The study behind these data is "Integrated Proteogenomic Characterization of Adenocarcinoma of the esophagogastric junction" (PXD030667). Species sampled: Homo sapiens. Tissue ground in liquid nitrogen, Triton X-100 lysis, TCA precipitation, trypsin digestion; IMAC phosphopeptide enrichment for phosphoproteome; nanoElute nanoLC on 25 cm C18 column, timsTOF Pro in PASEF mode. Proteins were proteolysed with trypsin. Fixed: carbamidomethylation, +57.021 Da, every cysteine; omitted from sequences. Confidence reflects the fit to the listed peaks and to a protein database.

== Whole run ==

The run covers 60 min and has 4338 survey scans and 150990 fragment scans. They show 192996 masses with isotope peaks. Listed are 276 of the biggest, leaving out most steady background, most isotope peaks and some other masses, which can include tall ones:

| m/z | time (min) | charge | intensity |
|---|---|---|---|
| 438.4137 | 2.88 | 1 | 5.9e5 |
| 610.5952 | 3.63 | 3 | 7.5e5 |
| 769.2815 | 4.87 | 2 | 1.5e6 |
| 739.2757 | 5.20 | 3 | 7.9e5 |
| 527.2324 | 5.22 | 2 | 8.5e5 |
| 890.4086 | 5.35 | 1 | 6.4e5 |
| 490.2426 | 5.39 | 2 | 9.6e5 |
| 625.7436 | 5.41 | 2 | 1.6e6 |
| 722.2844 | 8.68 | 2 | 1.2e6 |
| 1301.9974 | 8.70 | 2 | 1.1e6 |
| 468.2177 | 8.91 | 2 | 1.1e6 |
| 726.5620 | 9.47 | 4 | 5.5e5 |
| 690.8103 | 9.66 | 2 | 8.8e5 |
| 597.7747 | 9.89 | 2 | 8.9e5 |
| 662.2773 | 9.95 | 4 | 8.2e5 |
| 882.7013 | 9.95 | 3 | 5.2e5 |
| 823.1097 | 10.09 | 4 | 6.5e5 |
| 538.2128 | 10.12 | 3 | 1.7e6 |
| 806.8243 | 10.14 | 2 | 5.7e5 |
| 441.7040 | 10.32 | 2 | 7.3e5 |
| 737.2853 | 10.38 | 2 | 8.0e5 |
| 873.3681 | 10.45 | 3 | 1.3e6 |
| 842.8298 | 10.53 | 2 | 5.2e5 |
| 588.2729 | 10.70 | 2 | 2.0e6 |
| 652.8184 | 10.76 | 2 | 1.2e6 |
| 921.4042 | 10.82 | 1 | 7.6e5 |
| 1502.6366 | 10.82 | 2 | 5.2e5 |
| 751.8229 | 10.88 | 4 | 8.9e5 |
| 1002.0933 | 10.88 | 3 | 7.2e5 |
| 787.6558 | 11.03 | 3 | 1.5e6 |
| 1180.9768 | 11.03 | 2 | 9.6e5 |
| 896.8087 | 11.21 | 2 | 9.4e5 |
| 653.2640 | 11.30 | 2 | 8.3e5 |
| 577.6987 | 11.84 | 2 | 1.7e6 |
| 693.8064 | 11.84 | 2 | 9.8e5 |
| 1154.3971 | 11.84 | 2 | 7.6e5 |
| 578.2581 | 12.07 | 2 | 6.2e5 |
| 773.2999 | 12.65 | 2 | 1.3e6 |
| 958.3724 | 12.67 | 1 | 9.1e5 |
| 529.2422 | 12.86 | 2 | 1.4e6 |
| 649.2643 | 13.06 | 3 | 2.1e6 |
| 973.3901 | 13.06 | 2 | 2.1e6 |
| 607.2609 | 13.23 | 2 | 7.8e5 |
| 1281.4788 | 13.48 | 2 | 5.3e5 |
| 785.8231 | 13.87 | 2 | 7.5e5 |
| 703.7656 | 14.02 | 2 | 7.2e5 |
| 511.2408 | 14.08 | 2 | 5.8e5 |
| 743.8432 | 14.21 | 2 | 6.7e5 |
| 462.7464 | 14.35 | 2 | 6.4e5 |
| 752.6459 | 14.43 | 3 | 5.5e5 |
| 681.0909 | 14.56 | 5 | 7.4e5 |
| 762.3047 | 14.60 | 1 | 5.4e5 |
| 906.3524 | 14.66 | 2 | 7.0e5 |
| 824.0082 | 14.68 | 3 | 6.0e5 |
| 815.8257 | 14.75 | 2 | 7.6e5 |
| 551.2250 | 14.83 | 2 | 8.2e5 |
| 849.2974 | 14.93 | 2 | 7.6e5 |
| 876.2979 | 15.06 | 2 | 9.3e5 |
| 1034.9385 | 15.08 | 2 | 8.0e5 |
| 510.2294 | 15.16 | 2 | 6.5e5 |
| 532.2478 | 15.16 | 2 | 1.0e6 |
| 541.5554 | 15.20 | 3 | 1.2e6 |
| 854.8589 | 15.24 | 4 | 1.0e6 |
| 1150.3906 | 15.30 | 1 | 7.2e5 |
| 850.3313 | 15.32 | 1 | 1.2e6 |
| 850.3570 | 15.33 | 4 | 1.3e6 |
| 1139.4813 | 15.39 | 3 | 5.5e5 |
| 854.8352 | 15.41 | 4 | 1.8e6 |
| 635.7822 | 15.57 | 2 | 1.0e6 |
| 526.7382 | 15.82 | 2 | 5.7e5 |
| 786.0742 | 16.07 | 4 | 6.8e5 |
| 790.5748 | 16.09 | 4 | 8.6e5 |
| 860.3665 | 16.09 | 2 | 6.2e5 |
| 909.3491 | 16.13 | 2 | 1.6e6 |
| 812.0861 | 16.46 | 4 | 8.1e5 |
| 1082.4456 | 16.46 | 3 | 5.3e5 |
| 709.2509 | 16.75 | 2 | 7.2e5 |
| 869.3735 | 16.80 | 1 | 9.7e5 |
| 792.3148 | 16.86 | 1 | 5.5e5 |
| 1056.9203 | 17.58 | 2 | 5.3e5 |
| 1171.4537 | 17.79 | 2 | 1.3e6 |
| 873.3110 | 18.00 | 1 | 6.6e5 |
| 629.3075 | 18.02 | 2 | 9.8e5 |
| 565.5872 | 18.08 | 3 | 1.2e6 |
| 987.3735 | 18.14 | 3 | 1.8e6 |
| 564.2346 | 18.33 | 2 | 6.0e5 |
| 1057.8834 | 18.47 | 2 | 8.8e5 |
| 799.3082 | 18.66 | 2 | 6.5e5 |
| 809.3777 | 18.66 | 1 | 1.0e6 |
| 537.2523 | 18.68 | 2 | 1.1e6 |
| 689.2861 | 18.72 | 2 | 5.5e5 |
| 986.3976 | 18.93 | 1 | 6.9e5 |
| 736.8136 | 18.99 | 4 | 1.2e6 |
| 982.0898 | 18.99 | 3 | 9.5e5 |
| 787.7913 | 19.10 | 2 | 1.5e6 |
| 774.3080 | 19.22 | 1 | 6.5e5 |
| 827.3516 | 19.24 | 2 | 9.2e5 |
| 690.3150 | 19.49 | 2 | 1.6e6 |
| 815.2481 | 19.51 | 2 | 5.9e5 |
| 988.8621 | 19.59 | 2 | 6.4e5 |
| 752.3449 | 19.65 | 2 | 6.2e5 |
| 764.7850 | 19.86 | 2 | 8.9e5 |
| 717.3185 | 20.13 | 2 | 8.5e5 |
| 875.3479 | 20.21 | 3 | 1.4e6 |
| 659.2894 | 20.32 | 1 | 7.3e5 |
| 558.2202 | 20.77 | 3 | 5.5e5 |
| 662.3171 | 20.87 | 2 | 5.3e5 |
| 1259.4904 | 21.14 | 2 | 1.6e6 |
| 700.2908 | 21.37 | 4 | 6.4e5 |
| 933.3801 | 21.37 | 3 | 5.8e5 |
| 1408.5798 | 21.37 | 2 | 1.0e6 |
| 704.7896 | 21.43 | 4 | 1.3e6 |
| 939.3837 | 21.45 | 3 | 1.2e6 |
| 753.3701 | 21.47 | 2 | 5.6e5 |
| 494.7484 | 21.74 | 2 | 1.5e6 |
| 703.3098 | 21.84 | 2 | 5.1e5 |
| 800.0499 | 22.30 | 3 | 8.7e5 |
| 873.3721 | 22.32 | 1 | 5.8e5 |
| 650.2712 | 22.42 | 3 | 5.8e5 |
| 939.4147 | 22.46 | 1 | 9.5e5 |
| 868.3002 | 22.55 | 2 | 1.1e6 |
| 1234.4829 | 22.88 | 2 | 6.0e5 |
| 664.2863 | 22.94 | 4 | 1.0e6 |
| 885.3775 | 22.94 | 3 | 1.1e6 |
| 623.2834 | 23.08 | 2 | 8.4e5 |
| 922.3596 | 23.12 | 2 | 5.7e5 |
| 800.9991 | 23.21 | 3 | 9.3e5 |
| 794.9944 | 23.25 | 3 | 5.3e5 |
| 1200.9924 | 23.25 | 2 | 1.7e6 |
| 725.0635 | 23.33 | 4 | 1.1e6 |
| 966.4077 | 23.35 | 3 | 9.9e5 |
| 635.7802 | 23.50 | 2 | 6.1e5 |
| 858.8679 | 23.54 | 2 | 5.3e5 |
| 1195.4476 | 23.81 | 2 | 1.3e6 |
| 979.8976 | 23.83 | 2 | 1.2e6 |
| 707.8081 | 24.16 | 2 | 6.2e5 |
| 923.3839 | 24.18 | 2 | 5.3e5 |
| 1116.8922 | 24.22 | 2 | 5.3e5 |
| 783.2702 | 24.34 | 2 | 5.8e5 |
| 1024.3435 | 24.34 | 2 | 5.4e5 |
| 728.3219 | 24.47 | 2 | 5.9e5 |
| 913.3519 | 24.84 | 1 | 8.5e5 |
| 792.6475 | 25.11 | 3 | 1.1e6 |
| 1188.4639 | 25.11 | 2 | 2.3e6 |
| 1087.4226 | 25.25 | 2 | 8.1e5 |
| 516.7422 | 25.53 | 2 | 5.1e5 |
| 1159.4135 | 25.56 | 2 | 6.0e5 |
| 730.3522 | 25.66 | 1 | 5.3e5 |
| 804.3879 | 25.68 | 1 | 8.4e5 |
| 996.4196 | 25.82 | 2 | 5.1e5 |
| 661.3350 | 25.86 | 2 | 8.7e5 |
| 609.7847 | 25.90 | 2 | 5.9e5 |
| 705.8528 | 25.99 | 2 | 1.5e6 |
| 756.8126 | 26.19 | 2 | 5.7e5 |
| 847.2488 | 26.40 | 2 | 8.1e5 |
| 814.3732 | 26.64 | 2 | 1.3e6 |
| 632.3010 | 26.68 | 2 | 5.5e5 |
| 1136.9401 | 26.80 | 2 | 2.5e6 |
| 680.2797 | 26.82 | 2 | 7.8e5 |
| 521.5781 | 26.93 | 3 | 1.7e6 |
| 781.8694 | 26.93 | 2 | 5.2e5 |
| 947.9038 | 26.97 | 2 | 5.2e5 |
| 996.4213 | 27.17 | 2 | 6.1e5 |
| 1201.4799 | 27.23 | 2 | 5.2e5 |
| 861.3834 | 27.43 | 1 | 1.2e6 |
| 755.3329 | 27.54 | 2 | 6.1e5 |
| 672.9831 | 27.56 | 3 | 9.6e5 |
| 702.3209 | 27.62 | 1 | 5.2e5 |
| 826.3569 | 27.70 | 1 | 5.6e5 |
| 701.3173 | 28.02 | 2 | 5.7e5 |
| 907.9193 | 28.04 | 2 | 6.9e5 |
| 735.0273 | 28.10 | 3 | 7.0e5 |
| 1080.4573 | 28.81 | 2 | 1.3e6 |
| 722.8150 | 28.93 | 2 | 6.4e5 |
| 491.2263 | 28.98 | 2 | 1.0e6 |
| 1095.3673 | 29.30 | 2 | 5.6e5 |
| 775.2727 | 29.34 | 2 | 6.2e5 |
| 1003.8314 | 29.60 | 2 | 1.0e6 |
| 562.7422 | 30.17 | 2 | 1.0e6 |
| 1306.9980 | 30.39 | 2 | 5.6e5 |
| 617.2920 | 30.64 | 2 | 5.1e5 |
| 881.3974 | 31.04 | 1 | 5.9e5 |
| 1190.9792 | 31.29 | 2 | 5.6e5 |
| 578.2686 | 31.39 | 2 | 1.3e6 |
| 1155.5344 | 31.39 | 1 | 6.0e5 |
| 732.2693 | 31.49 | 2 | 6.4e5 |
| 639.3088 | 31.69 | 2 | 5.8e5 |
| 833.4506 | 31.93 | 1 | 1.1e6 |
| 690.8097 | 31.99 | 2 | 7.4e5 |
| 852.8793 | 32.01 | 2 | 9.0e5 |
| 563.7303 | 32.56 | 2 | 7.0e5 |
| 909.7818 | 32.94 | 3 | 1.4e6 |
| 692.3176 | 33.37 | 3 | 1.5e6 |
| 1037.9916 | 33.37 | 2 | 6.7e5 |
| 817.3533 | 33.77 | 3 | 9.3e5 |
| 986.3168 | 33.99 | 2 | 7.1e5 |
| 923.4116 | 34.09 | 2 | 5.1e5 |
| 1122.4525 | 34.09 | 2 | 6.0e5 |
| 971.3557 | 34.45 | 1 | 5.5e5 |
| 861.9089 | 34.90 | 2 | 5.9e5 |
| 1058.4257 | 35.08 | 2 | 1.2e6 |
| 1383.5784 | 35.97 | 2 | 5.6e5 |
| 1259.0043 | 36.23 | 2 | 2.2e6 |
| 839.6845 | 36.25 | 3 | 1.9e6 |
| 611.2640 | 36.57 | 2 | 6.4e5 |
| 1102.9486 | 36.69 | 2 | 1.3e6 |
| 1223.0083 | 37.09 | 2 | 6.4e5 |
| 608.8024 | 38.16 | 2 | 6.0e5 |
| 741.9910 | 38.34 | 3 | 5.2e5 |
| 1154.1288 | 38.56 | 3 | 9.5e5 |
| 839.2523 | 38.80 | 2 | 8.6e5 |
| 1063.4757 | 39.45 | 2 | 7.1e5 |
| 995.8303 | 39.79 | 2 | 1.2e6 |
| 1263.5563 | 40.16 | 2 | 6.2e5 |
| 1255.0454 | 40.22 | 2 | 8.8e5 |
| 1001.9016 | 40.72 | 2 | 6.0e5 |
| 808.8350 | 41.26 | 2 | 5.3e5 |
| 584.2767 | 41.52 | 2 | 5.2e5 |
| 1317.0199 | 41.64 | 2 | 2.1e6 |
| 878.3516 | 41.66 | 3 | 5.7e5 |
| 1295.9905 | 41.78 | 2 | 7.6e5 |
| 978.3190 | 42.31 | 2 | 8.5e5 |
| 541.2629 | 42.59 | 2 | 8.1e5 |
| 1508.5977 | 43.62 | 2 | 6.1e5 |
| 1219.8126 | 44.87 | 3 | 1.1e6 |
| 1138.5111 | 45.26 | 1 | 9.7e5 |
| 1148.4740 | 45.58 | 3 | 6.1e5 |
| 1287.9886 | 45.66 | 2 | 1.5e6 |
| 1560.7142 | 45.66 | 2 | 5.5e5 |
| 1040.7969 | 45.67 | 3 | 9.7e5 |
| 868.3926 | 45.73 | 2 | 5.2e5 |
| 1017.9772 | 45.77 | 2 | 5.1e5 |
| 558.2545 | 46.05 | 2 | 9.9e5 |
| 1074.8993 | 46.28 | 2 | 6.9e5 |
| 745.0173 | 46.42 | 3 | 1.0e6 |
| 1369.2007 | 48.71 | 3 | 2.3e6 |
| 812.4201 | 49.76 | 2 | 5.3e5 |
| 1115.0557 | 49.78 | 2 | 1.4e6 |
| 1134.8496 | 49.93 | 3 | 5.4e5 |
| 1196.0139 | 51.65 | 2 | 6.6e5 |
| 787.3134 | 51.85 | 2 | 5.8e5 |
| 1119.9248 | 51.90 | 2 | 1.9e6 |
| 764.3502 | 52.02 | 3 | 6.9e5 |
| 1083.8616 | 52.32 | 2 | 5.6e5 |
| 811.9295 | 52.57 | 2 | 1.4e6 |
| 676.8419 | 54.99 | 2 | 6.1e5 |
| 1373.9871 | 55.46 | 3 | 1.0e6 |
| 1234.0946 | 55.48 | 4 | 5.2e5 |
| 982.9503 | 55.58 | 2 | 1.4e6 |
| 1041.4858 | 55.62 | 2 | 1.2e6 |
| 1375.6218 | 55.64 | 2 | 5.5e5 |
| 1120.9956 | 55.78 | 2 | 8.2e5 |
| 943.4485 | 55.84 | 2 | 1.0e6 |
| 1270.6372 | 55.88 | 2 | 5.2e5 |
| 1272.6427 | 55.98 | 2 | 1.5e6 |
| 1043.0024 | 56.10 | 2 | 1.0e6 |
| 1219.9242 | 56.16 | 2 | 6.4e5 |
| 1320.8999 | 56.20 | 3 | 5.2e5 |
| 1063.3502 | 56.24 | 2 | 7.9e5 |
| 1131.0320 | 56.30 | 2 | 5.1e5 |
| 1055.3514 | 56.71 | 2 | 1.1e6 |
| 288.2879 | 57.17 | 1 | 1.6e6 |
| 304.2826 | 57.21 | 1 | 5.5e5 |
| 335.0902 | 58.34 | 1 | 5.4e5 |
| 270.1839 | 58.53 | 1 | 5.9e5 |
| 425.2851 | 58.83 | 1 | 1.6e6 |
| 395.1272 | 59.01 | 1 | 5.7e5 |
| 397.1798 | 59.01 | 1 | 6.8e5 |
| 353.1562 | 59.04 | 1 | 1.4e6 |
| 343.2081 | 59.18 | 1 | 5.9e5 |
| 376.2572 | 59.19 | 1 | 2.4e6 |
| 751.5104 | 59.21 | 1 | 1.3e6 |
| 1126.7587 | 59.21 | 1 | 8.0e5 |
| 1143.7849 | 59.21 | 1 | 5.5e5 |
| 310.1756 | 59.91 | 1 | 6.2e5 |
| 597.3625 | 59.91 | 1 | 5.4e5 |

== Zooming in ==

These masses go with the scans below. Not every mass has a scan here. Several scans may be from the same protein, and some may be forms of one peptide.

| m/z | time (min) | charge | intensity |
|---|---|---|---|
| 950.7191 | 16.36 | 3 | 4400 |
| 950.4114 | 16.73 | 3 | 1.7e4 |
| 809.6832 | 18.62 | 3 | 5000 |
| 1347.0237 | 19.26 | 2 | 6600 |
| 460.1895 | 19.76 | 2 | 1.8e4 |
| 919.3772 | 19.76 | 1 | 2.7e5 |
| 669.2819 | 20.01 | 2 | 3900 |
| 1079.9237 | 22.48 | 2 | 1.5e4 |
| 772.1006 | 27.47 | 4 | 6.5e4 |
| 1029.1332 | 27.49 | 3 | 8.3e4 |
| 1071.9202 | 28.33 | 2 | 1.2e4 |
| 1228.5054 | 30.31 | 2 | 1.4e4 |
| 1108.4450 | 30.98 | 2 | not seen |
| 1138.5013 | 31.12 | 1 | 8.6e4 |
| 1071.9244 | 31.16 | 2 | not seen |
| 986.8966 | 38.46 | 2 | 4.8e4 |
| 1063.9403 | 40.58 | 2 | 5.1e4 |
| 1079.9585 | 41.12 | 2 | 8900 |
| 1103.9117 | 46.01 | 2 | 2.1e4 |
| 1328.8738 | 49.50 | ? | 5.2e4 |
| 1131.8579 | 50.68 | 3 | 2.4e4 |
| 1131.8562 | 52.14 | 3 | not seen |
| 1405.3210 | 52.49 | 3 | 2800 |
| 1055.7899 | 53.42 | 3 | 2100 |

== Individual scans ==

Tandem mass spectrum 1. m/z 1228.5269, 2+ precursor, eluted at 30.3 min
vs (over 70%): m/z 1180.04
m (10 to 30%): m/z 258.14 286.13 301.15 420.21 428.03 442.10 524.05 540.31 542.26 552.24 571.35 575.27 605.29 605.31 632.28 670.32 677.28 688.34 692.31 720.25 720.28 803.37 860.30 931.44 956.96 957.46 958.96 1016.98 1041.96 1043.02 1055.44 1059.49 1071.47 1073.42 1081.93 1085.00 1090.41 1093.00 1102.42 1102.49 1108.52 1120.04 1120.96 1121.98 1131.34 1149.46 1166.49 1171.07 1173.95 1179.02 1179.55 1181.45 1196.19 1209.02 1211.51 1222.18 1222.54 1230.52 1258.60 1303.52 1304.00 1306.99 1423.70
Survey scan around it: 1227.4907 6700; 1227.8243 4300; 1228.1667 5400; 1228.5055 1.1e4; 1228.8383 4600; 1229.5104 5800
Possible identities:
* LKET(ph)CVSGEDPTQGADLSPDEK (about even, 60%)
* LKETCVS(ph)GEDPTQGADLSPDEK (less likely, 25%)
* LKETCVSGEDPT(ph)QGADLSPDEK (less likely, 5%)
Positional isomers that this scan does not fully resolve.
From: A-kinase anchor protein 12 (AKAP12, Q02952)
Ions assigned, taking the likeliest candidate: 575.27 (y5), 688.34 (y6), 803.37 (y7), 931.44 (y9), 1059.49 (y10), 552.24 (b4), 258.14 (y2-H2O), 670.32 (y6-H2O), 1181.45 (b10-H2O), 1041.96 (b20-H3PO4²⁺), 1081.93 (b20-H2O²⁺), 1179.55 (p-H3PO4²⁺)

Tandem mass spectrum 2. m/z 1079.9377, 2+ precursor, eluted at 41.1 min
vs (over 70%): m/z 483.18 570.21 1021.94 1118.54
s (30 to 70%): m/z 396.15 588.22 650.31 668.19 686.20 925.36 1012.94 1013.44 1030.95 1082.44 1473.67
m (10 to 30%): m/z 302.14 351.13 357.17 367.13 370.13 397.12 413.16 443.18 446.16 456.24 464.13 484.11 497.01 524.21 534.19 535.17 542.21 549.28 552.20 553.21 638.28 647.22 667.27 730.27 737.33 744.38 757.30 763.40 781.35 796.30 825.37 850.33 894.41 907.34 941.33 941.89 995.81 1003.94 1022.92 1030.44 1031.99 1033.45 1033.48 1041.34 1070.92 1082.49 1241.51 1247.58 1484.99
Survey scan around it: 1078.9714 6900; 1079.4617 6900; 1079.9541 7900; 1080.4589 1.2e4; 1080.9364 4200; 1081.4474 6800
Possible identities:
* GESSAS(ph)SPEEPEEITCLEK (less likely, 35%)
* GESSASS(ph)PEEPEEITCLEK (less likely, 25%)
* GESS(ph)ASSPEEPEEITCLEK (less likely, 25%)
Positional isomers that this scan does not fully resolve.
From: A-kinase anchor protein 12 (AKAP12, Q02952)
Ions assigned, taking the likeliest candidate: 650.31 (y5), 763.40 (y6), 1118.54 (y9), 1247.58 (y10), 1473.67 (y12), 737.33 (y12²⁺), 686.20 (b7), 1041.34 (b10), 894.41 (y16-H3PO4²⁺), 588.22 (b7-H3PO4), 668.19 (b7-H2O), 1030.95 (p-H3PO4²⁺), 1070.92 (p-H2O²⁺), 443.18 (int. SPEE)

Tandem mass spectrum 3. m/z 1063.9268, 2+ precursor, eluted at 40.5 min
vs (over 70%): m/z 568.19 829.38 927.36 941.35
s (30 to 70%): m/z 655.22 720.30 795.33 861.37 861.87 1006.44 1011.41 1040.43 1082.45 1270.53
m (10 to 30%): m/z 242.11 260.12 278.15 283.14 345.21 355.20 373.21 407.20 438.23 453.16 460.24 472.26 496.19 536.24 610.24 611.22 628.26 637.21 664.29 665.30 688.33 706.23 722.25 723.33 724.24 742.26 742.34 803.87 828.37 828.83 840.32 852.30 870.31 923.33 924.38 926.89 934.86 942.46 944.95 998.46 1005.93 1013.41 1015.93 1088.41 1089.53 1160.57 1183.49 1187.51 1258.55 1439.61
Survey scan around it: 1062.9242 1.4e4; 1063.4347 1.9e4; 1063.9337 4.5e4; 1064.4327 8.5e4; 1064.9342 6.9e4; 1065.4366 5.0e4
Possible identities:
* SATLSS(ph)TESTASEMQEEMK (more likely than not, 75%)
* SATLSST(ph)ESTASEMQEEMK (less likely, 20%)
* SATLS(ph)STESTASEMQEEMK (less likely, 5%)
Positional isomers that this scan does not fully resolve.
From: A-kinase anchor protein 12 (AKAP12, Q02952)
Ions assigned, taking the likeliest candidate: 278.15 (y2), 407.20 (y3), 536.24 (y4), 664.29 (y5), 795.33 (y6), 924.38 (y7), 1011.41 (y8), 1082.45 (y9), 1183.49 (y10), 1270.53 (y11), 260.12 (b3), 373.21 (b4), 460.24 (b5), 828.83 (y15-H3PO4²⁺), 242.11 (b3-H2O), 355.20 (b4-H2O), 345.21 (a4)

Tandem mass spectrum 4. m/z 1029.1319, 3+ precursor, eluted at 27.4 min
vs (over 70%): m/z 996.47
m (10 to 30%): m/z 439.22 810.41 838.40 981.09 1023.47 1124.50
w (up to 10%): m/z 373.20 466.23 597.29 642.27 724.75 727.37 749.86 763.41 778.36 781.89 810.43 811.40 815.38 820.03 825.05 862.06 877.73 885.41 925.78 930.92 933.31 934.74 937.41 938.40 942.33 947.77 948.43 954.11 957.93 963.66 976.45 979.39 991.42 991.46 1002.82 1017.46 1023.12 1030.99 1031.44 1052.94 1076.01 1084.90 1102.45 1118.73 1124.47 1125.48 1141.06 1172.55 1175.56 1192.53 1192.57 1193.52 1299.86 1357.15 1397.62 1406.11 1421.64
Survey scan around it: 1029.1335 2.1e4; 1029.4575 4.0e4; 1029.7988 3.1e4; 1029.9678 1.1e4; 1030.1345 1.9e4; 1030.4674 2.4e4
Possible identities:
* LTASEQAHPQEPAES(ph)AHEPRLSAEYEK (less likely, 30%)
* LTASEQAHPQEPAESAHEPRLS(ph)AEYEK (less likely, 25%)
Positional isomers that this scan does not fully resolve.
From: A-kinase anchor protein 12 (AKAP12, Q02952), if the peptide is right
Ions assigned, taking the likeliest candidate: 439.22 (y3), 1124.50 (y19²⁺), 838.40 (b8), 1192.57 (b11), 749.86 (y13-H3PO4²⁺), 938.40 (y16-H2O²⁺), 815.38 (b16-H3PO4²⁺), 948.43 (b18-H3PO4²⁺), 810.41 (a8), 996.47 (p-H3PO4³⁺), 1023.12 (p-H2O³⁺), 1023.47 (p-NH3³⁺)

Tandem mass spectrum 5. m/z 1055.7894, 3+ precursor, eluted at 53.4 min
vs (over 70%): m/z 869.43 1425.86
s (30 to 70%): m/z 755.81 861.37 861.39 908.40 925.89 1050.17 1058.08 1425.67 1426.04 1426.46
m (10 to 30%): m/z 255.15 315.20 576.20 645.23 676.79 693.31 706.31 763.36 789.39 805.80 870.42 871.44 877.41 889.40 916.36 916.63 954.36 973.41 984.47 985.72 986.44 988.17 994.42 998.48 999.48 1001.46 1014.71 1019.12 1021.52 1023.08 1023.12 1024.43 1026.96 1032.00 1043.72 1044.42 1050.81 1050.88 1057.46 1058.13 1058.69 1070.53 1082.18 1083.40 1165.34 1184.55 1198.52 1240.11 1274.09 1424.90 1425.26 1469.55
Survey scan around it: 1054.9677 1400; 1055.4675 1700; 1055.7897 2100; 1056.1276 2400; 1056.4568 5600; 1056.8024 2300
Possible identities:
* T(ph)EVEETAGSVPAEELVEMDAEPQEAEPAK (about even, 45%)
* TEVEETAGS(ph)VPAEELVEMDAEPQEAEPAK (less likely, 10%)
Positional isomers that this scan does not fully resolve.
From: A-kinase anchor protein 12 (AKAP12, Q02952), if the peptide is right
Ions assigned, taking the likeliest candidate: 315.20 (y3), 869.43 (y8), 998.48 (y9), 1184.55 (y11), 763.36 (y14-H2O²⁺), 1023.12 (p-H3PO4³⁺), 999.48 (y9 iso1)

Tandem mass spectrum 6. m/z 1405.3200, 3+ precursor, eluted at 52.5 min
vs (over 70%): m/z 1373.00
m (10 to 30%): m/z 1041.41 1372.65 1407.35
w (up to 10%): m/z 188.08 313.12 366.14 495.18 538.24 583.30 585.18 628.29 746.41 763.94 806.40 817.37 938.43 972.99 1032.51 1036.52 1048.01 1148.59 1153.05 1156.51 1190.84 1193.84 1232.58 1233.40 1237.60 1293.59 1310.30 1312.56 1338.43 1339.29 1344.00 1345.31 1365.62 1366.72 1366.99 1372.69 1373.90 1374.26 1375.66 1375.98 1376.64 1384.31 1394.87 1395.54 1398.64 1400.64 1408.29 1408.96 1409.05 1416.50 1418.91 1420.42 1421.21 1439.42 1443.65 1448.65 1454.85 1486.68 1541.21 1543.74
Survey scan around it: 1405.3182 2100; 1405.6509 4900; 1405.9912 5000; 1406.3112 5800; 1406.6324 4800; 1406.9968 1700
Possible identities:
* LSAEY(ph)EKVELPSEEQVSGSQGPSEEKPAPLATEVFDEK (less likely, 15%)
* LSAEYEKVELPSEEQVSGS(ph)QGPSEEKPAPLATEVFDEK (less likely, 10%)
* LSAEYEKVELPS(ph)EEQVSGSQGPSEEKPAPLATEVFDEK (less likely, 10%)
* LSAEYEKVELPSEEQVS(ph)GSQGPSEEKPAPLATEVFDEK (less likely, 10%)
Positional isomers that this scan does not fully resolve.
From: A-kinase anchor protein 12 (AKAP12, Q02952), if the peptide is right
Ions assigned, taking the likeliest candidate: 938.43 (y8), 1148.59 (y10), 1036.52 (y19²⁺), 1486.68 (y28²⁺), 1312.56 (b24-NH3²⁺), 1372.65 (p-H3PO4³⁺), 1373.00 (p-H3PO4³⁺ iso1)

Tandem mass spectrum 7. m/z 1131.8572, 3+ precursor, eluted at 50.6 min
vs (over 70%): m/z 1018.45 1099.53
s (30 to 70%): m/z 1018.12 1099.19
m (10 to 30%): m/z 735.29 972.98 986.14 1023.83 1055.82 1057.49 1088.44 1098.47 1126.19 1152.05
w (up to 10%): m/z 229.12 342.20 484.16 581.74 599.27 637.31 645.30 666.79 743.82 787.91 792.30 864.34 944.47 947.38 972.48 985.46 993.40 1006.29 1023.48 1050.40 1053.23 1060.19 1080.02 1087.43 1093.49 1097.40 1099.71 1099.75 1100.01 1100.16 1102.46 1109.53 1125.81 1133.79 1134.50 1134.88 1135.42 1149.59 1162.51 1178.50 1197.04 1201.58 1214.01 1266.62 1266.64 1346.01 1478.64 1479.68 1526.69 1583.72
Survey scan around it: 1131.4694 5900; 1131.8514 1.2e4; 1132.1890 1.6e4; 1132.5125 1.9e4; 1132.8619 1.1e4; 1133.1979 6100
Possible identities:
* VELPS(ph)EEQVSGSQGPSEEKPAPLATEVFDEK (highly likely, 85%)
From: A-kinase anchor protein 12 (AKAP12, Q02952)
Ions assigned: 637.31 (y5), 972.48 (y18²⁺), 1080.02 (y20²⁺), 1152.05 (y22²⁺), 1201.58 (y23²⁺), 1526.69 (y28²⁺), 1018.12 (y28³⁺), 1055.82 (y29³⁺), 229.12 (b2), 342.20 (b3), 735.29 (b6), 864.34 (b7), 1178.50 (b10), 1099.53 (y21-H2O²⁺), 1100.01 (y21-NH3²⁺), 1099.19 (p-H3PO4³⁺), 1126.19 (p-NH3³⁺), 1018.45 (y28³⁺ iso1)

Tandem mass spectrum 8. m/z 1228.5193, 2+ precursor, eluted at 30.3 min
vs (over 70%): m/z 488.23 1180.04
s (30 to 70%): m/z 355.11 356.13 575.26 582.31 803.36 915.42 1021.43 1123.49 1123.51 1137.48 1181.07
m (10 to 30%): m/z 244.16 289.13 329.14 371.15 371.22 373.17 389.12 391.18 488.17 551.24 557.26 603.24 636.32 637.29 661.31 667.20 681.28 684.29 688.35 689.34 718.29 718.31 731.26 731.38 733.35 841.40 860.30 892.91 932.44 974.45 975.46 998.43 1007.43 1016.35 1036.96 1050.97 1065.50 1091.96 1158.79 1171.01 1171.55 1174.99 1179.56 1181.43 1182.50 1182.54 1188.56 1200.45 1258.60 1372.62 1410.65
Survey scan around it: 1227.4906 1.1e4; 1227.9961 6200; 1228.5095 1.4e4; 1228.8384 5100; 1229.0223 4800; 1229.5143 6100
Possible identities:
* LKETCVS(ph)GEDPTQGADLSPDEK (highly likely, 85%)
From: A-kinase anchor protein 12 (AKAP12, Q02952)
Ions assigned: 391.18 (y3), 488.23 (y4), 575.26 (y5), 688.35 (y6), 803.36 (y7), 1372.62 (y13), 731.38 (b6), 373.17 (y3-H2O), 557.26 (y5-H2O), 1179.56 (p-H3PO4²⁺)

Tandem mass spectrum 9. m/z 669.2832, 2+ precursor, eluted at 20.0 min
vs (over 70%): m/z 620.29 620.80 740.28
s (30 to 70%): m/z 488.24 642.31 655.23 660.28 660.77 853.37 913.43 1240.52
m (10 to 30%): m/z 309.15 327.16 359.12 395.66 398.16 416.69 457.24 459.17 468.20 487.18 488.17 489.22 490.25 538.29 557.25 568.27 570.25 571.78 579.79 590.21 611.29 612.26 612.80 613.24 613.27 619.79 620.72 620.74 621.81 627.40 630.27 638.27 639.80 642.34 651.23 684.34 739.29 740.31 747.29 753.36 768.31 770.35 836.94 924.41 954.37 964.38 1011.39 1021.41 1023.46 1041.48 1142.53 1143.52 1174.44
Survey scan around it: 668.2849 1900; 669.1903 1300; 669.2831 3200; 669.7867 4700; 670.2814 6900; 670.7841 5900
Possible identities:
* PTQGADLS(ph)PDEK (almost certain, 99%)
From: A-kinase anchor protein 12 (AKAP12, Q02952)
Ions assigned: 488.24 (y4), 655.23 (y5), 768.31 (y6), 954.37 (y8), 1011.39 (y9), 1240.52 (y11), 327.16 (b3), 570.25 (b6), 557.25 (y5-H3PO4), 913.43 (y9-H3PO4), 1041.48 (y10-H3PO4), 1142.53 (y11-H3PO4), 612.26 (y11-NH3²⁺), 309.15 (b3-H2O), 1174.44 (b11-NH3), 620.29 (p-H3PO4²⁺), 660.28 (p-H2O²⁺), 660.77 (p-NH3²⁺), 620.80 (p-H3PO4²⁺ iso1)

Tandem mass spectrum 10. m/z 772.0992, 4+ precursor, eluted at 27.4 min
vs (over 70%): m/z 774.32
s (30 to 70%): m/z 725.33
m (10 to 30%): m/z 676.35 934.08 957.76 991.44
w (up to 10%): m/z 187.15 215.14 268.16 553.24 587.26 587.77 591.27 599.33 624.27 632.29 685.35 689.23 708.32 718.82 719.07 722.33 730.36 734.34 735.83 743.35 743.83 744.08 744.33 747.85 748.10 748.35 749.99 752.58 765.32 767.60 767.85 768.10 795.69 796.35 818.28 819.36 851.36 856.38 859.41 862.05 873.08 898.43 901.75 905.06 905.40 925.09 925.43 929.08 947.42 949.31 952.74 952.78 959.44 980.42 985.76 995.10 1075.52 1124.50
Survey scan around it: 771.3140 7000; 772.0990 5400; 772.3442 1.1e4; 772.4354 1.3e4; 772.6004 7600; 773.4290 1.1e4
Possible identities:
* LTASEQAHPQEPAESAHEPRLS(ph)AEYEK (more likely than not, 70%)
* LTASEQAHPQEPAES(ph)AHEPRLSAEYEK (less likely, 15%)
Positional isomers that this scan does not fully resolve.
From: A-kinase anchor protein 12 (AKAP12, Q02952)
Ions assigned, taking the likeliest candidate: 947.42 (y16²⁺), 1124.50 (y19²⁺), 749.99 (y19³⁺), 795.69 (y20³⁺), 819.36 (y21³⁺), 862.05 (y22³⁺), 905.06 (y23³⁺), 934.08 (y24³⁺), 957.76 (y25³⁺), 991.44 (y26³⁺), 743.83 (y26⁴⁺), 215.14 (b2), 980.42 (b26³⁺), 708.32 (y6-H3PO4), 898.43 (y16-H3PO4²⁺), 268.16 (b3-H2O), 587.77 (b11-H2O²⁺), 767.60 (p-H2O⁴⁺), 767.85 (p-NH3⁴⁺), 744.08 (y26⁴⁺ iso1), 744.33 (y26⁴⁺ iso2), 768.10 (p-NH3⁴⁺ iso1), 905.40 (y23³⁺ iso1)

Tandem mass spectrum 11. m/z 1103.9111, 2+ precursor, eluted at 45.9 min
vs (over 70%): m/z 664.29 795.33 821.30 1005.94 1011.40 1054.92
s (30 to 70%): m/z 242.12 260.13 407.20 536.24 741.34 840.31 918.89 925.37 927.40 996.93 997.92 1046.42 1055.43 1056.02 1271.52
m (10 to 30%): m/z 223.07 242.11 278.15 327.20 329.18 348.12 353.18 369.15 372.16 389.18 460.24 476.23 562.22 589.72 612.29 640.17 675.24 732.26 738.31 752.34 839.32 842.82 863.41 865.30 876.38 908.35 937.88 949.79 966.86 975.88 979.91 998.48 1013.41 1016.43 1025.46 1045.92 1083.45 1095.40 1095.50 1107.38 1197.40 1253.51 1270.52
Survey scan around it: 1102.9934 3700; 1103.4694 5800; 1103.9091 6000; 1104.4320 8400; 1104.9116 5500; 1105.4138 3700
Possible identities:
* SATLSS(ph)T(ph)ESTASEMQEEMK (less likely, 35%)
* SATLS(ph)S(ph)TESTASEMQEEMK (less likely, 35%)
* SATLS(ph)ST(ph)ESTASEMQEEMK (less likely, 15%)
Positional isomers that this scan does not fully resolve.
From: A-kinase anchor protein 12 (AKAP12, Q02952)
Ions assigned, taking the likeliest candidate: 278.15 (y2), 407.20 (y3), 536.24 (y4), 664.29 (y5), 795.33 (y6), 1011.40 (y8), 1270.52 (y11), 260.13 (b3), 460.24 (b5), 389.18 (y3-H2O), 1253.51 (y11-NH3), 865.30 (y14-H2O²⁺), 925.37 (y16-H3PO4²⁺), 975.88 (y17-H3PO4²⁺), 242.12 (b3-H2O), 839.32 (b8-H3PO4), 1107.38 (b10-H2O), 1054.92 (p-H3PO4²⁺), 1095.40 (p-NH3²⁺), 1271.52 (y11 iso1)

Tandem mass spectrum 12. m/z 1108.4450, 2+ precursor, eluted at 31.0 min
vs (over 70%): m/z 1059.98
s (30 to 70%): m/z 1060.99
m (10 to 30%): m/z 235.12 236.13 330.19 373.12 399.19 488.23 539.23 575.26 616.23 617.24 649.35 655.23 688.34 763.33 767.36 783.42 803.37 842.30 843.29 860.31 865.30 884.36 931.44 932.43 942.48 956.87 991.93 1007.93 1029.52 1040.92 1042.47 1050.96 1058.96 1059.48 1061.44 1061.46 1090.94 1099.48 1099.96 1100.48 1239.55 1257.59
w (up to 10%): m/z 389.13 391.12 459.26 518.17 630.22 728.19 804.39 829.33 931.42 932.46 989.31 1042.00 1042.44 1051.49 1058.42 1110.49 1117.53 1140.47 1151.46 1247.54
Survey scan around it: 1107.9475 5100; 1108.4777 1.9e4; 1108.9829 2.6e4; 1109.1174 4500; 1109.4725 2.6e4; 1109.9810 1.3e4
Possible identities:
* ETCVS(ph)GEDPTQGADLSPDEK selected as M+1 (highly likely, 85%)
From: A-kinase anchor protein 12 (AKAP12, Q02952)
Ions assigned: 488.23 (y4), 575.26 (y5), 688.34 (y6), 803.37 (y7), 931.44 (y9), 1059.48 (y10), 1257.59 (y12), 391.12 (b3), 1042.47 (y10-NH3), 373.12 (b3-H2O), 616.23 (b6-H3PO4), 860.31 (b8-H3PO4), 1058.42 (b10-H3PO4), 1058.96 (p-H3PO4²⁺), 617.24 (b6-H3PO4 iso1)

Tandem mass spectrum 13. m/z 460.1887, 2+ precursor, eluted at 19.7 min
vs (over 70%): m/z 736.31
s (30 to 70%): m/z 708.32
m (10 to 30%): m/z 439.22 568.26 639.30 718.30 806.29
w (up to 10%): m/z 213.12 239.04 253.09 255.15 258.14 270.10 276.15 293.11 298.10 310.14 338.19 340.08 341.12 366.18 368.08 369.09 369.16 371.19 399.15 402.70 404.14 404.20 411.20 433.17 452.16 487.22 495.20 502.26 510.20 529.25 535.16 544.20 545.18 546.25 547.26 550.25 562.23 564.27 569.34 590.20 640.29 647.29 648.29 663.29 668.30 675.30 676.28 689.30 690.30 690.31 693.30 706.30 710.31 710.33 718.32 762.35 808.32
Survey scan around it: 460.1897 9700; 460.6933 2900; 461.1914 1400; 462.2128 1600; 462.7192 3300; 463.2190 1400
Possible identities:
* LS(ph)AEYEK (almost certain, 99%)
From: A-kinase anchor protein 12 (AKAP12, Q02952)
Ions assigned: 276.15 (y2), 439.22 (y3), 568.26 (y4), 639.30 (y5), 806.29 (y6), 258.14 (y2-H2O), 708.32 (y6-H3PO4), 546.25 (b5-H3PO4), 675.30 (b6-H3PO4), 253.09 (a2), 411.20 (p-H3PO4²⁺), 293.11 (int. EY), 368.08 (int. S(ph)AE)

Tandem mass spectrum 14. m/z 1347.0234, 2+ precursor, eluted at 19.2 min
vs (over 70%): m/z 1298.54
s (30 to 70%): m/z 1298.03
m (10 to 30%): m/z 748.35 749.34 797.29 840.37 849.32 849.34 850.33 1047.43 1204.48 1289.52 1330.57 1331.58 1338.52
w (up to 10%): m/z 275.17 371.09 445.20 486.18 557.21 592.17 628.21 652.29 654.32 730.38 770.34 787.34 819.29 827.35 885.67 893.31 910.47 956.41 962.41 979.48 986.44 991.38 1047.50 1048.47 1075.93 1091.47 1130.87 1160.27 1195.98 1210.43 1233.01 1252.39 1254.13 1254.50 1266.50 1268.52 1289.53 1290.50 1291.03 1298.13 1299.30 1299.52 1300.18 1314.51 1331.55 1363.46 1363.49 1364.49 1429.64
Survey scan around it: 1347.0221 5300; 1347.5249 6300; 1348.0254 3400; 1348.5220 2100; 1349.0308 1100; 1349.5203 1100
Possible identities:
* GGGDEESGEHT(ph)QVPADSPDSQEEQK (about even, 50%)
* GGGDEES(ph)GEHTQVPADSPDSQEEQK (less likely, 10%)
Positional isomers that this scan does not fully resolve.
From: A-kinase anchor protein 12 (AKAP12, Q02952), if the peptide is right
Ions assigned, taking the likeliest candidate: 275.17 (y2), 748.35 (y6), 1330.57 (y12), 1429.64 (y13), 1363.49 (b13), 770.34 (y14-H2O²⁺), 1298.03 (p-H3PO4²⁺), 1338.52 (p-NH3²⁺), 1298.54 (p-H3PO4²⁺ iso1), 1331.58 (y12 iso1), 1364.49 (b13 iso1)

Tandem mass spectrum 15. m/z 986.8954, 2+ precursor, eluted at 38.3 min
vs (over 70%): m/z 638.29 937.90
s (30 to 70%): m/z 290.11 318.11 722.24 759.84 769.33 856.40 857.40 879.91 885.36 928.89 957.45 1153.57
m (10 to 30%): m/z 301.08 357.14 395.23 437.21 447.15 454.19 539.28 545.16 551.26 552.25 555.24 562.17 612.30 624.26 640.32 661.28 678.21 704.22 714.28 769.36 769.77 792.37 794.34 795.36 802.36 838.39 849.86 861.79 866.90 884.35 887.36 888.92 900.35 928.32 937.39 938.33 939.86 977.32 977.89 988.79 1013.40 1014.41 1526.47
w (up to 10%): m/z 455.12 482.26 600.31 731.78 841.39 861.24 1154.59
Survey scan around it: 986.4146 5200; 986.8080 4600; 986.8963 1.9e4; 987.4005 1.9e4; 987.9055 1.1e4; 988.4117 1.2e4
Possible identities:
* SAES(ph)PTS(ph)PVTSETGSTFK (highly likely, 90%)
* S(ph)AESPTS(ph)PVTSETGSTFK (less likely, 10%)
Positional isomers that this scan does not fully resolve.
From: A-kinase anchor protein 12 (AKAP12, Q02952)
Ions assigned, taking the likeliest candidate: 395.23 (y3), 482.26 (y4), 539.28 (y5), 640.32 (y6), 769.36 (y7), 856.40 (y8), 957.45 (y9), 1153.57 (y11), 759.84 (y14²⁺), 455.12 (b4), 838.39 (y8-H2O), 794.34 (y15-H3PO4²⁺), 357.14 (b4-H3PO4), 454.19 (b5-H3PO4), 555.24 (b6-H3PO4), 722.24 (b7-H3PO4), 937.90 (p-H3PO4²⁺), 977.89 (p-H2O²⁺)

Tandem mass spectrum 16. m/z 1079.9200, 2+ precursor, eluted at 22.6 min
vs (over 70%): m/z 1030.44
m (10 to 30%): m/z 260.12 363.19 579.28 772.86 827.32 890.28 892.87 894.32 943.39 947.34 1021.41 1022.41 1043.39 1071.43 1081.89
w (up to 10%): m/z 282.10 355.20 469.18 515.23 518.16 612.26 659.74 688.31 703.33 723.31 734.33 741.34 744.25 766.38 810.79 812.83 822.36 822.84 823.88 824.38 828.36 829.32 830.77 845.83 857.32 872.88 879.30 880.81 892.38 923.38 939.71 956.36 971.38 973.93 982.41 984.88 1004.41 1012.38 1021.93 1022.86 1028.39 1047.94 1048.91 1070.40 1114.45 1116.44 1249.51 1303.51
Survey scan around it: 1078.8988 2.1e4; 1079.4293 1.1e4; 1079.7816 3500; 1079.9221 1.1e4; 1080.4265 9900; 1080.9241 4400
Possible identities:
* SATLSS(ph)TESTASEM(ox)QEEM(ox)K (less likely, 25%)
* SATLS(ph)STESTASEM(ox)QEEM(ox)K (less likely, 20%)
* SATLSSTES(ph)TASEM(ox)QEEM(ox)K (less likely, 20%)
* SATLSST(ph)ESTASEM(ox)QEEM(ox)K (less likely, 15%)
Positional isomers that this scan does not fully resolve.
From: A-kinase anchor protein 12 (AKAP12, Q02952)
Ions assigned, taking the likeliest candidate: 827.32 (y6), 956.36 (y7), 1043.39 (y8), 260.12 (b3), 857.32 (b8), 1116.44 (b11), 829.32 (a8)

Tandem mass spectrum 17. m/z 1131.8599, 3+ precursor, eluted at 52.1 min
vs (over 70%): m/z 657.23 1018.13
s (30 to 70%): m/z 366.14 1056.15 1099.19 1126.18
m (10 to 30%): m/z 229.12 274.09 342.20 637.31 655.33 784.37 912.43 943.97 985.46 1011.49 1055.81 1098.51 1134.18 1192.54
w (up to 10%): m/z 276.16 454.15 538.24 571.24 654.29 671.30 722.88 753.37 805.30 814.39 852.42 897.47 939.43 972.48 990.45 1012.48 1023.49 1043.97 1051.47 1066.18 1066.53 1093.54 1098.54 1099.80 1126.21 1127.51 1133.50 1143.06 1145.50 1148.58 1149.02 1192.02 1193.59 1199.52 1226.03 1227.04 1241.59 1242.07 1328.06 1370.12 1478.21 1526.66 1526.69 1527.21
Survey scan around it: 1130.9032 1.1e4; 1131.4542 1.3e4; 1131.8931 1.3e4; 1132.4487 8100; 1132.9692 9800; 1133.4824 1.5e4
Same precursor as scan 7, but 2 min later. A modification may sit on another residue here, which would move the fragments between the two sites. Shared peaks include scan 7's b2, b3, y5, y18²⁺, y28²⁺, y28³⁺ and y29³⁺.
Possible identities:
* VELPSEEQVSGS(ph)QGPSEEKPAPLATEVFDEK (more likely than not, 65%)
* VELPSEEQVS(ph)GSQGPSEEKPAPLATEVFDEK (less likely, 30%)
Positional isomers that this scan does not fully resolve.
From: A-kinase anchor protein 12 (AKAP12, Q02952)
Ions assigned, taking the likeliest candidate: 276.16 (y2), 538.24 (y4), 637.31 (y5), 1148.58 (y10), 722.88 (y13²⁺), 943.97 (y17²⁺), 972.48 (y18²⁺), 1192.02 (y22²⁺), 1241.59 (y23²⁺), 1370.12 (y25²⁺), 1526.69 (y28²⁺), 1018.13 (y28³⁺), 1055.81 (y29³⁺), 229.12 (b2), 342.20 (b3), 655.33 (b6), 784.37 (b7), 912.43 (b8), 1011.49 (b9), 1098.54 (b10), 1143.06 (y22-H3PO4²⁺), 990.45 (b19-H3PO4²⁺), 1099.19 (p-H3PO4³⁺), 1126.18 (p-NH3³⁺), 571.24 (int. PSEEQ), 1056.15 (y29³⁺ iso1)

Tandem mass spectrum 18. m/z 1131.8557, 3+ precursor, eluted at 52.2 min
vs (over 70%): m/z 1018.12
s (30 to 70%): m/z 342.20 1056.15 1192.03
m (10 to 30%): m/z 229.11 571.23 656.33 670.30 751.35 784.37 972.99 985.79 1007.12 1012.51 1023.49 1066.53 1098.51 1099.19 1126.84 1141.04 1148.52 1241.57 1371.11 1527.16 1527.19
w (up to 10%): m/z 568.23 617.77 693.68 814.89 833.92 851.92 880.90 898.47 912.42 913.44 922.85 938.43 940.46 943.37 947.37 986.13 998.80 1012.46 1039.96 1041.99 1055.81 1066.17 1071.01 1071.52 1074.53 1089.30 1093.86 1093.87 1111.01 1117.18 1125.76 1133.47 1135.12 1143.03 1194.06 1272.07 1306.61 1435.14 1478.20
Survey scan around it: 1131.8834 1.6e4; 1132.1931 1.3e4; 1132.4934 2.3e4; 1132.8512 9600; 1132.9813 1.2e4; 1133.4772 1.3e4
Possible identities:
* VELPSEEQVSGSQGPS(ph)EEKPAPLATEVFDEK (about even, 50%)
* VELPSEEQVSGSQGPSEEKPAPLAT(ph)EVFDEK (less likely, 30%)
* VELPSEEQVSGS(ph)QGPSEEKPAPLATEVFDEK (less likely, 5%)
Positional isomers that this scan does not fully resolve.
From: A-kinase anchor protein 12 (AKAP12, Q02952)
Ions assigned, taking the likeliest candidate: 938.43 (y8), 851.92 (y15²⁺), 1012.46 (y18²⁺), 1148.52 (y21²⁺), 1192.03 (y22²⁺), 1241.57 (y23²⁺), 1018.12 (y28³⁺), 1055.81 (y29³⁺), 229.11 (b2), 342.20 (b3), 784.37 (b7), 912.42 (b8), 1098.51 (b10), 1071.01 (y20-H3PO4²⁺), 1111.01 (y20-H2O²⁺), 1143.03 (y22-H3PO4²⁺), 1074.53 (b21-H3PO4²⁺), 1099.19 (p-H3PO4³⁺), 571.23 (int. PSEEQ), 670.30 (int. PSEEQV)

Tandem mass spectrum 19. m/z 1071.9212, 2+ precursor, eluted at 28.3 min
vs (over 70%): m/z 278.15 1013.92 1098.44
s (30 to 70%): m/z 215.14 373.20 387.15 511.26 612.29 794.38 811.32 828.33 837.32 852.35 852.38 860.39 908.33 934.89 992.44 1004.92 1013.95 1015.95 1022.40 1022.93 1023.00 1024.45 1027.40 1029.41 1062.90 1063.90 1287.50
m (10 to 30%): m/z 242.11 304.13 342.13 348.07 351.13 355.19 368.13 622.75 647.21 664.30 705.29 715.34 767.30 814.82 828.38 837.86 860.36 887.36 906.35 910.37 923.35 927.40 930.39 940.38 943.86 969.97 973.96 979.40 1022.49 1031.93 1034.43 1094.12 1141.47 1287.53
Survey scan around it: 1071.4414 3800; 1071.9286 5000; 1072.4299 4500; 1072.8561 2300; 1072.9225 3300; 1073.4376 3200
Possible identities:
* SATLS(ph)STESTASEM(ox)QEEMK (less likely, 30%)
* SATLSSTES(ph)TASEM(ox)QEEMK (less likely, 25%)
* SATLSST(ph)ESTASEM(ox)QEEMK (less likely, 15%)
* SATLSS(ph)TESTASEM(ox)QEEMK (less likely, 15%)
Positional isomers that this scan does not fully resolve.
From: A-kinase anchor protein 12 (AKAP12, Q02952), if the peptide is right
Ions assigned, taking the likeliest candidate: 278.15 (y2), 664.30 (y5), 811.32 (y6), 940.38 (y7), 1027.40 (y8), 1098.44 (y9), 373.20 (b4), 923.35 (y7-NH3), 1034.43 (y9-CH4SO), 979.40 (y18-H3PO4²⁺), 355.19 (b4-H2O), 1022.93 (p-H3PO4²⁺), 1062.90 (p-H2O²⁺), 387.15 (int. QEE)

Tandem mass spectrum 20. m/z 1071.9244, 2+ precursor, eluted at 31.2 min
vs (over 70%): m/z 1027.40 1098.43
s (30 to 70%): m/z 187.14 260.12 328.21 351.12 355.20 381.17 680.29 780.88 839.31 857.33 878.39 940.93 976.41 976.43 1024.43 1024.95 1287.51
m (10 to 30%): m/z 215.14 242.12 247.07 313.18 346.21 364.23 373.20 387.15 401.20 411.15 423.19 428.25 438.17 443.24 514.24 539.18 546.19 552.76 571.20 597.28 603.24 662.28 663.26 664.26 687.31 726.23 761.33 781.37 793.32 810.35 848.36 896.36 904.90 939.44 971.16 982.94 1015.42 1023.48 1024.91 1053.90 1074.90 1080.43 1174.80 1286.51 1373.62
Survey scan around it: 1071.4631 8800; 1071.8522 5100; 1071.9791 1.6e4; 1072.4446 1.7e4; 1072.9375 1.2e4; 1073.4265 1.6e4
Possible identities:
* SATLSST(ph)ESTASEMQEEM(ox)K (less likely, 35%)
* SATLSS(ph)TESTASEMQEEM(ox)K (less likely, 30%)
* SATLS(ph)STESTASEMQEEM(ox)K (less likely, 25%)
Positional isomers that this scan does not fully resolve.
From: A-kinase anchor protein 12 (AKAP12, Q02952)
Ions assigned, taking the likeliest candidate: 423.19 (y3), 680.29 (y5), 1027.40 (y8), 1098.43 (y9), 1286.51 (y11), 260.12 (b3), 373.20 (b4), 857.33 (b8), 662.28 (y5-H2O), 663.26 (y5-NH3), 793.32 (y6-H2O), 1080.43 (y9-H2O), 355.20 (b4-H2O), 839.31 (b8-H2O), 1287.51 (y11 iso1)

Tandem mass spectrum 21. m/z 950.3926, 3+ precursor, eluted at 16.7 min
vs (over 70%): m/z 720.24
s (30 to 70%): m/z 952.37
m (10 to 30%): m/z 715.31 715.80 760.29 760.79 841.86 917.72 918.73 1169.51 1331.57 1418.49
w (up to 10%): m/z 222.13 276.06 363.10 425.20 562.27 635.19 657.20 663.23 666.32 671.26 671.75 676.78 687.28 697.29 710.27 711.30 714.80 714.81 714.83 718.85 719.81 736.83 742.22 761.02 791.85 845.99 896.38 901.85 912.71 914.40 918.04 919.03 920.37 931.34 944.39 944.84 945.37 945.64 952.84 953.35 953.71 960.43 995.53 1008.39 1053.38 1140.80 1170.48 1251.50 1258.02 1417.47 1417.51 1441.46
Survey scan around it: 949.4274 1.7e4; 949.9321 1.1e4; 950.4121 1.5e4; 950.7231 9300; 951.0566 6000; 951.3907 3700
Possible identities:
* RGGGDEESGEHT(ph)QVPADSPDSQEEQK (less likely, 30%)
* RGGGDEES(ph)GEHTQVPADSPDSQEEQK (less likely, 30%)
Positional isomers that this scan does not fully resolve.
From: A-kinase anchor protein 12 (AKAP12, Q02952), if the peptide is right
Ions assigned, taking the likeliest candidate: 960.43 (y8), 760.29 (b14²⁺), 901.85 (b17²⁺), 945.37 (b18²⁺), 711.30 (b14-H3PO4²⁺), 896.38 (b18-H3PO4²⁺), 917.72 (p-H3PO4³⁺), 944.39 (p-H2O³⁺), 760.79 (b14²⁺ iso1)

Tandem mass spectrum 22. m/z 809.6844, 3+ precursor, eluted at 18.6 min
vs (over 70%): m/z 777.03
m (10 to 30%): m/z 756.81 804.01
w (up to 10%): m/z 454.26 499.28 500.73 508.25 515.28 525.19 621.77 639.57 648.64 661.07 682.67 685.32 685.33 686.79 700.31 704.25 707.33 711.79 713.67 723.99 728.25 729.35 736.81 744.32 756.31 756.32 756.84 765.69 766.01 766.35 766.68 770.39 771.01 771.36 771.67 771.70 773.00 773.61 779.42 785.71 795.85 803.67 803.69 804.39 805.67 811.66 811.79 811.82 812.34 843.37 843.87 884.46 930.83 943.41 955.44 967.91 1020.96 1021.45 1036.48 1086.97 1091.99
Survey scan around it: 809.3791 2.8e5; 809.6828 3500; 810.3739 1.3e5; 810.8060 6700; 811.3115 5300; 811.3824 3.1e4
Possible identities:
* EQEPEKVDTEEDGKAEVAS(ph)EK (highly likely, 90%)
From: A-kinase anchor protein 12 (AKAP12, Q02952)
Ions assigned: 621.77 (y11²⁺), 736.81 (y13²⁺), 843.87 (y15²⁺), 1020.96 (y18²⁺), 723.99 (y19³⁺), 766.68 (y20³⁺), 955.44 (b8), 843.37 (b15²⁺), 515.28 (y5-H3PO4), 508.25 (y10-H3PO4²⁺), 1036.48 (y19-H3PO4²⁺), 1091.99 (b20-H3PO4²⁺), 777.03 (p-H3PO4³⁺), 803.69 (p-H2O³⁺), 804.01 (p-NH3³⁺)

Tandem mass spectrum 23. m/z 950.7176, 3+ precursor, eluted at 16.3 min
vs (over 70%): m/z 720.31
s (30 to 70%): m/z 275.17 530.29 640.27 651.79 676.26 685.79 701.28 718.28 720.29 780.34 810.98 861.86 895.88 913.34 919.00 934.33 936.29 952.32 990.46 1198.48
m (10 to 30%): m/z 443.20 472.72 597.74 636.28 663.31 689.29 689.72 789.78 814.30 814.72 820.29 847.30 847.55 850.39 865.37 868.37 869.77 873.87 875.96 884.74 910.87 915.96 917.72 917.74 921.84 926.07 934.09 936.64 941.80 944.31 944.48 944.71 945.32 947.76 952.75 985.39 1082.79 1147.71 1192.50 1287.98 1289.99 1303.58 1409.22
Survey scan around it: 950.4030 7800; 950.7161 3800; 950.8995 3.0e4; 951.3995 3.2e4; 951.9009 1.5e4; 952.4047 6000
Possible identities:
* RGGGDEESGEHTQVPADS(ph)PDSQEEQK selected as M+1 (less likely, 25%)
* RGGGDEESGEHTQVPADSPDS(ph)QEEQK selected as M+1 (less likely, 15%)
Positional isomers that this scan does not fully resolve.
From: A-kinase anchor protein 12 (AKAP12, Q02952), if the peptide is right
Ions assigned, taking the likeliest candidate: 275.17 (y2), 1289.99 (y23²⁺), 443.20 (b5), 701.28 (b7), 861.86 (b17²⁺), 1287.98 (b24²⁺), 597.74 (b12-H2O²⁺), 917.72 (p-H3PO4³⁺), 944.71 (p-NH3³⁺)

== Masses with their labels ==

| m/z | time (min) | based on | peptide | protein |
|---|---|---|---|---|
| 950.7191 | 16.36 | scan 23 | RGGGDEESGEHTQVPADS(ph)PDSQEEQK selected as M+1 (only a guess) | AKAP12, if the peptide is right |
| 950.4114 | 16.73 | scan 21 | RGGGDEESGEHT(ph)QVPADSPDSQEEQK (only a guess) | AKAP12, if the peptide is right |
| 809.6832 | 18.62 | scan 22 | EQEPEKVDTEEDGKAEVAS(ph)EK | AKAP12 |
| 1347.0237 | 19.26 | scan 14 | GGGDEESGEHT(ph)QVPADSPDSQEEQK (only a guess) | AKAP12, if the peptide is right |
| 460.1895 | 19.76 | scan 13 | LS(ph)AEYEK | AKAP12 |
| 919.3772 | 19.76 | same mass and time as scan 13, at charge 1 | LS(ph)AEYEK | AKAP12 |
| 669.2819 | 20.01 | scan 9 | PTQGADLS(ph)PDEK | AKAP12 |
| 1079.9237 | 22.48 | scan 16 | SATLSS(ph)TESTASEM(ox)QEEM(ox)K (site uncertain) | AKAP12 |
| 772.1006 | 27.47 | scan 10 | LTASEQAHPQEPAESAHEPRLS(ph)AEYEK (site uncertain) | AKAP12 |
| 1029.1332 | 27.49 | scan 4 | LTASEQAHPQEPAES(ph)AHEPRLSAEYEK (only a guess) | AKAP12, if the peptide is right |
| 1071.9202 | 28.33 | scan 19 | SATLS(ph)STESTASEM(ox)QEEMK (only a guess) | AKAP12, if the peptide is right |
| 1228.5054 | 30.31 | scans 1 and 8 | LKETCVS(ph)GEDPTQGADLSPDEK | AKAP12 |
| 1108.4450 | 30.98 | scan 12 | ETCVS(ph)GEDPTQGADLSPDEK selected as M+1 | AKAP12 |
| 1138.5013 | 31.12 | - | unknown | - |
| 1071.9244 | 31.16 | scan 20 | SATLSST(ph)ESTASEMQEEM(ox)K (site uncertain) | AKAP12 |
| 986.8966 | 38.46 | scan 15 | SAES(ph)PTS(ph)PVTSETGSTFK (site uncertain) | AKAP12 |
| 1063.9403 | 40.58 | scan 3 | SATLSS(ph)TESTASEMQEEMK (site uncertain) | AKAP12 |
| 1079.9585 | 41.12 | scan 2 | GESSAS(ph)SPEEPEEITCLEK (site uncertain) | AKAP12 |
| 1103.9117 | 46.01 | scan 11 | SATLSS(ph)T(ph)ESTASEMQEEMK (site uncertain) | AKAP12 |
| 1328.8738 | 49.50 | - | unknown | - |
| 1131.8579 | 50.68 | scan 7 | VELPS(ph)EEQVSGSQGPSEEKPAPLATEVFDEK | AKAP12 |
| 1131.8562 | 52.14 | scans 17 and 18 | VELPSEEQVSGS(ph)QGPSEEKPAPLATEVFDEK (site uncertain) | AKAP12 |
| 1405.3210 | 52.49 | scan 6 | LSAEY(ph)EKVELPSEEQVSGSQGPSEEKPAPLATEVFDEK (only a guess) | AKAP12, if the peptide is right |
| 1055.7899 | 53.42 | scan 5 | T(ph)EVEETAGSVPAEELVEMDAEPQEAEPAK (only a guess) | AKAP12, if the peptide is right |

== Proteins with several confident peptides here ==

- Scans 1, 2, 3, 7, 8, 9, 10, 11, 12, 13, 15, 16, 17, 18, 20 and 22: 10 peptides of A-kinase anchor protein 12 (AKAP12, Q02952). These scans cover residues 280-297, 329-407, 466-487, 563-581 and 640-658 of its 1782 residues. Scans 4, 5, 6, 14, 19, 21 and 23 may belong here too.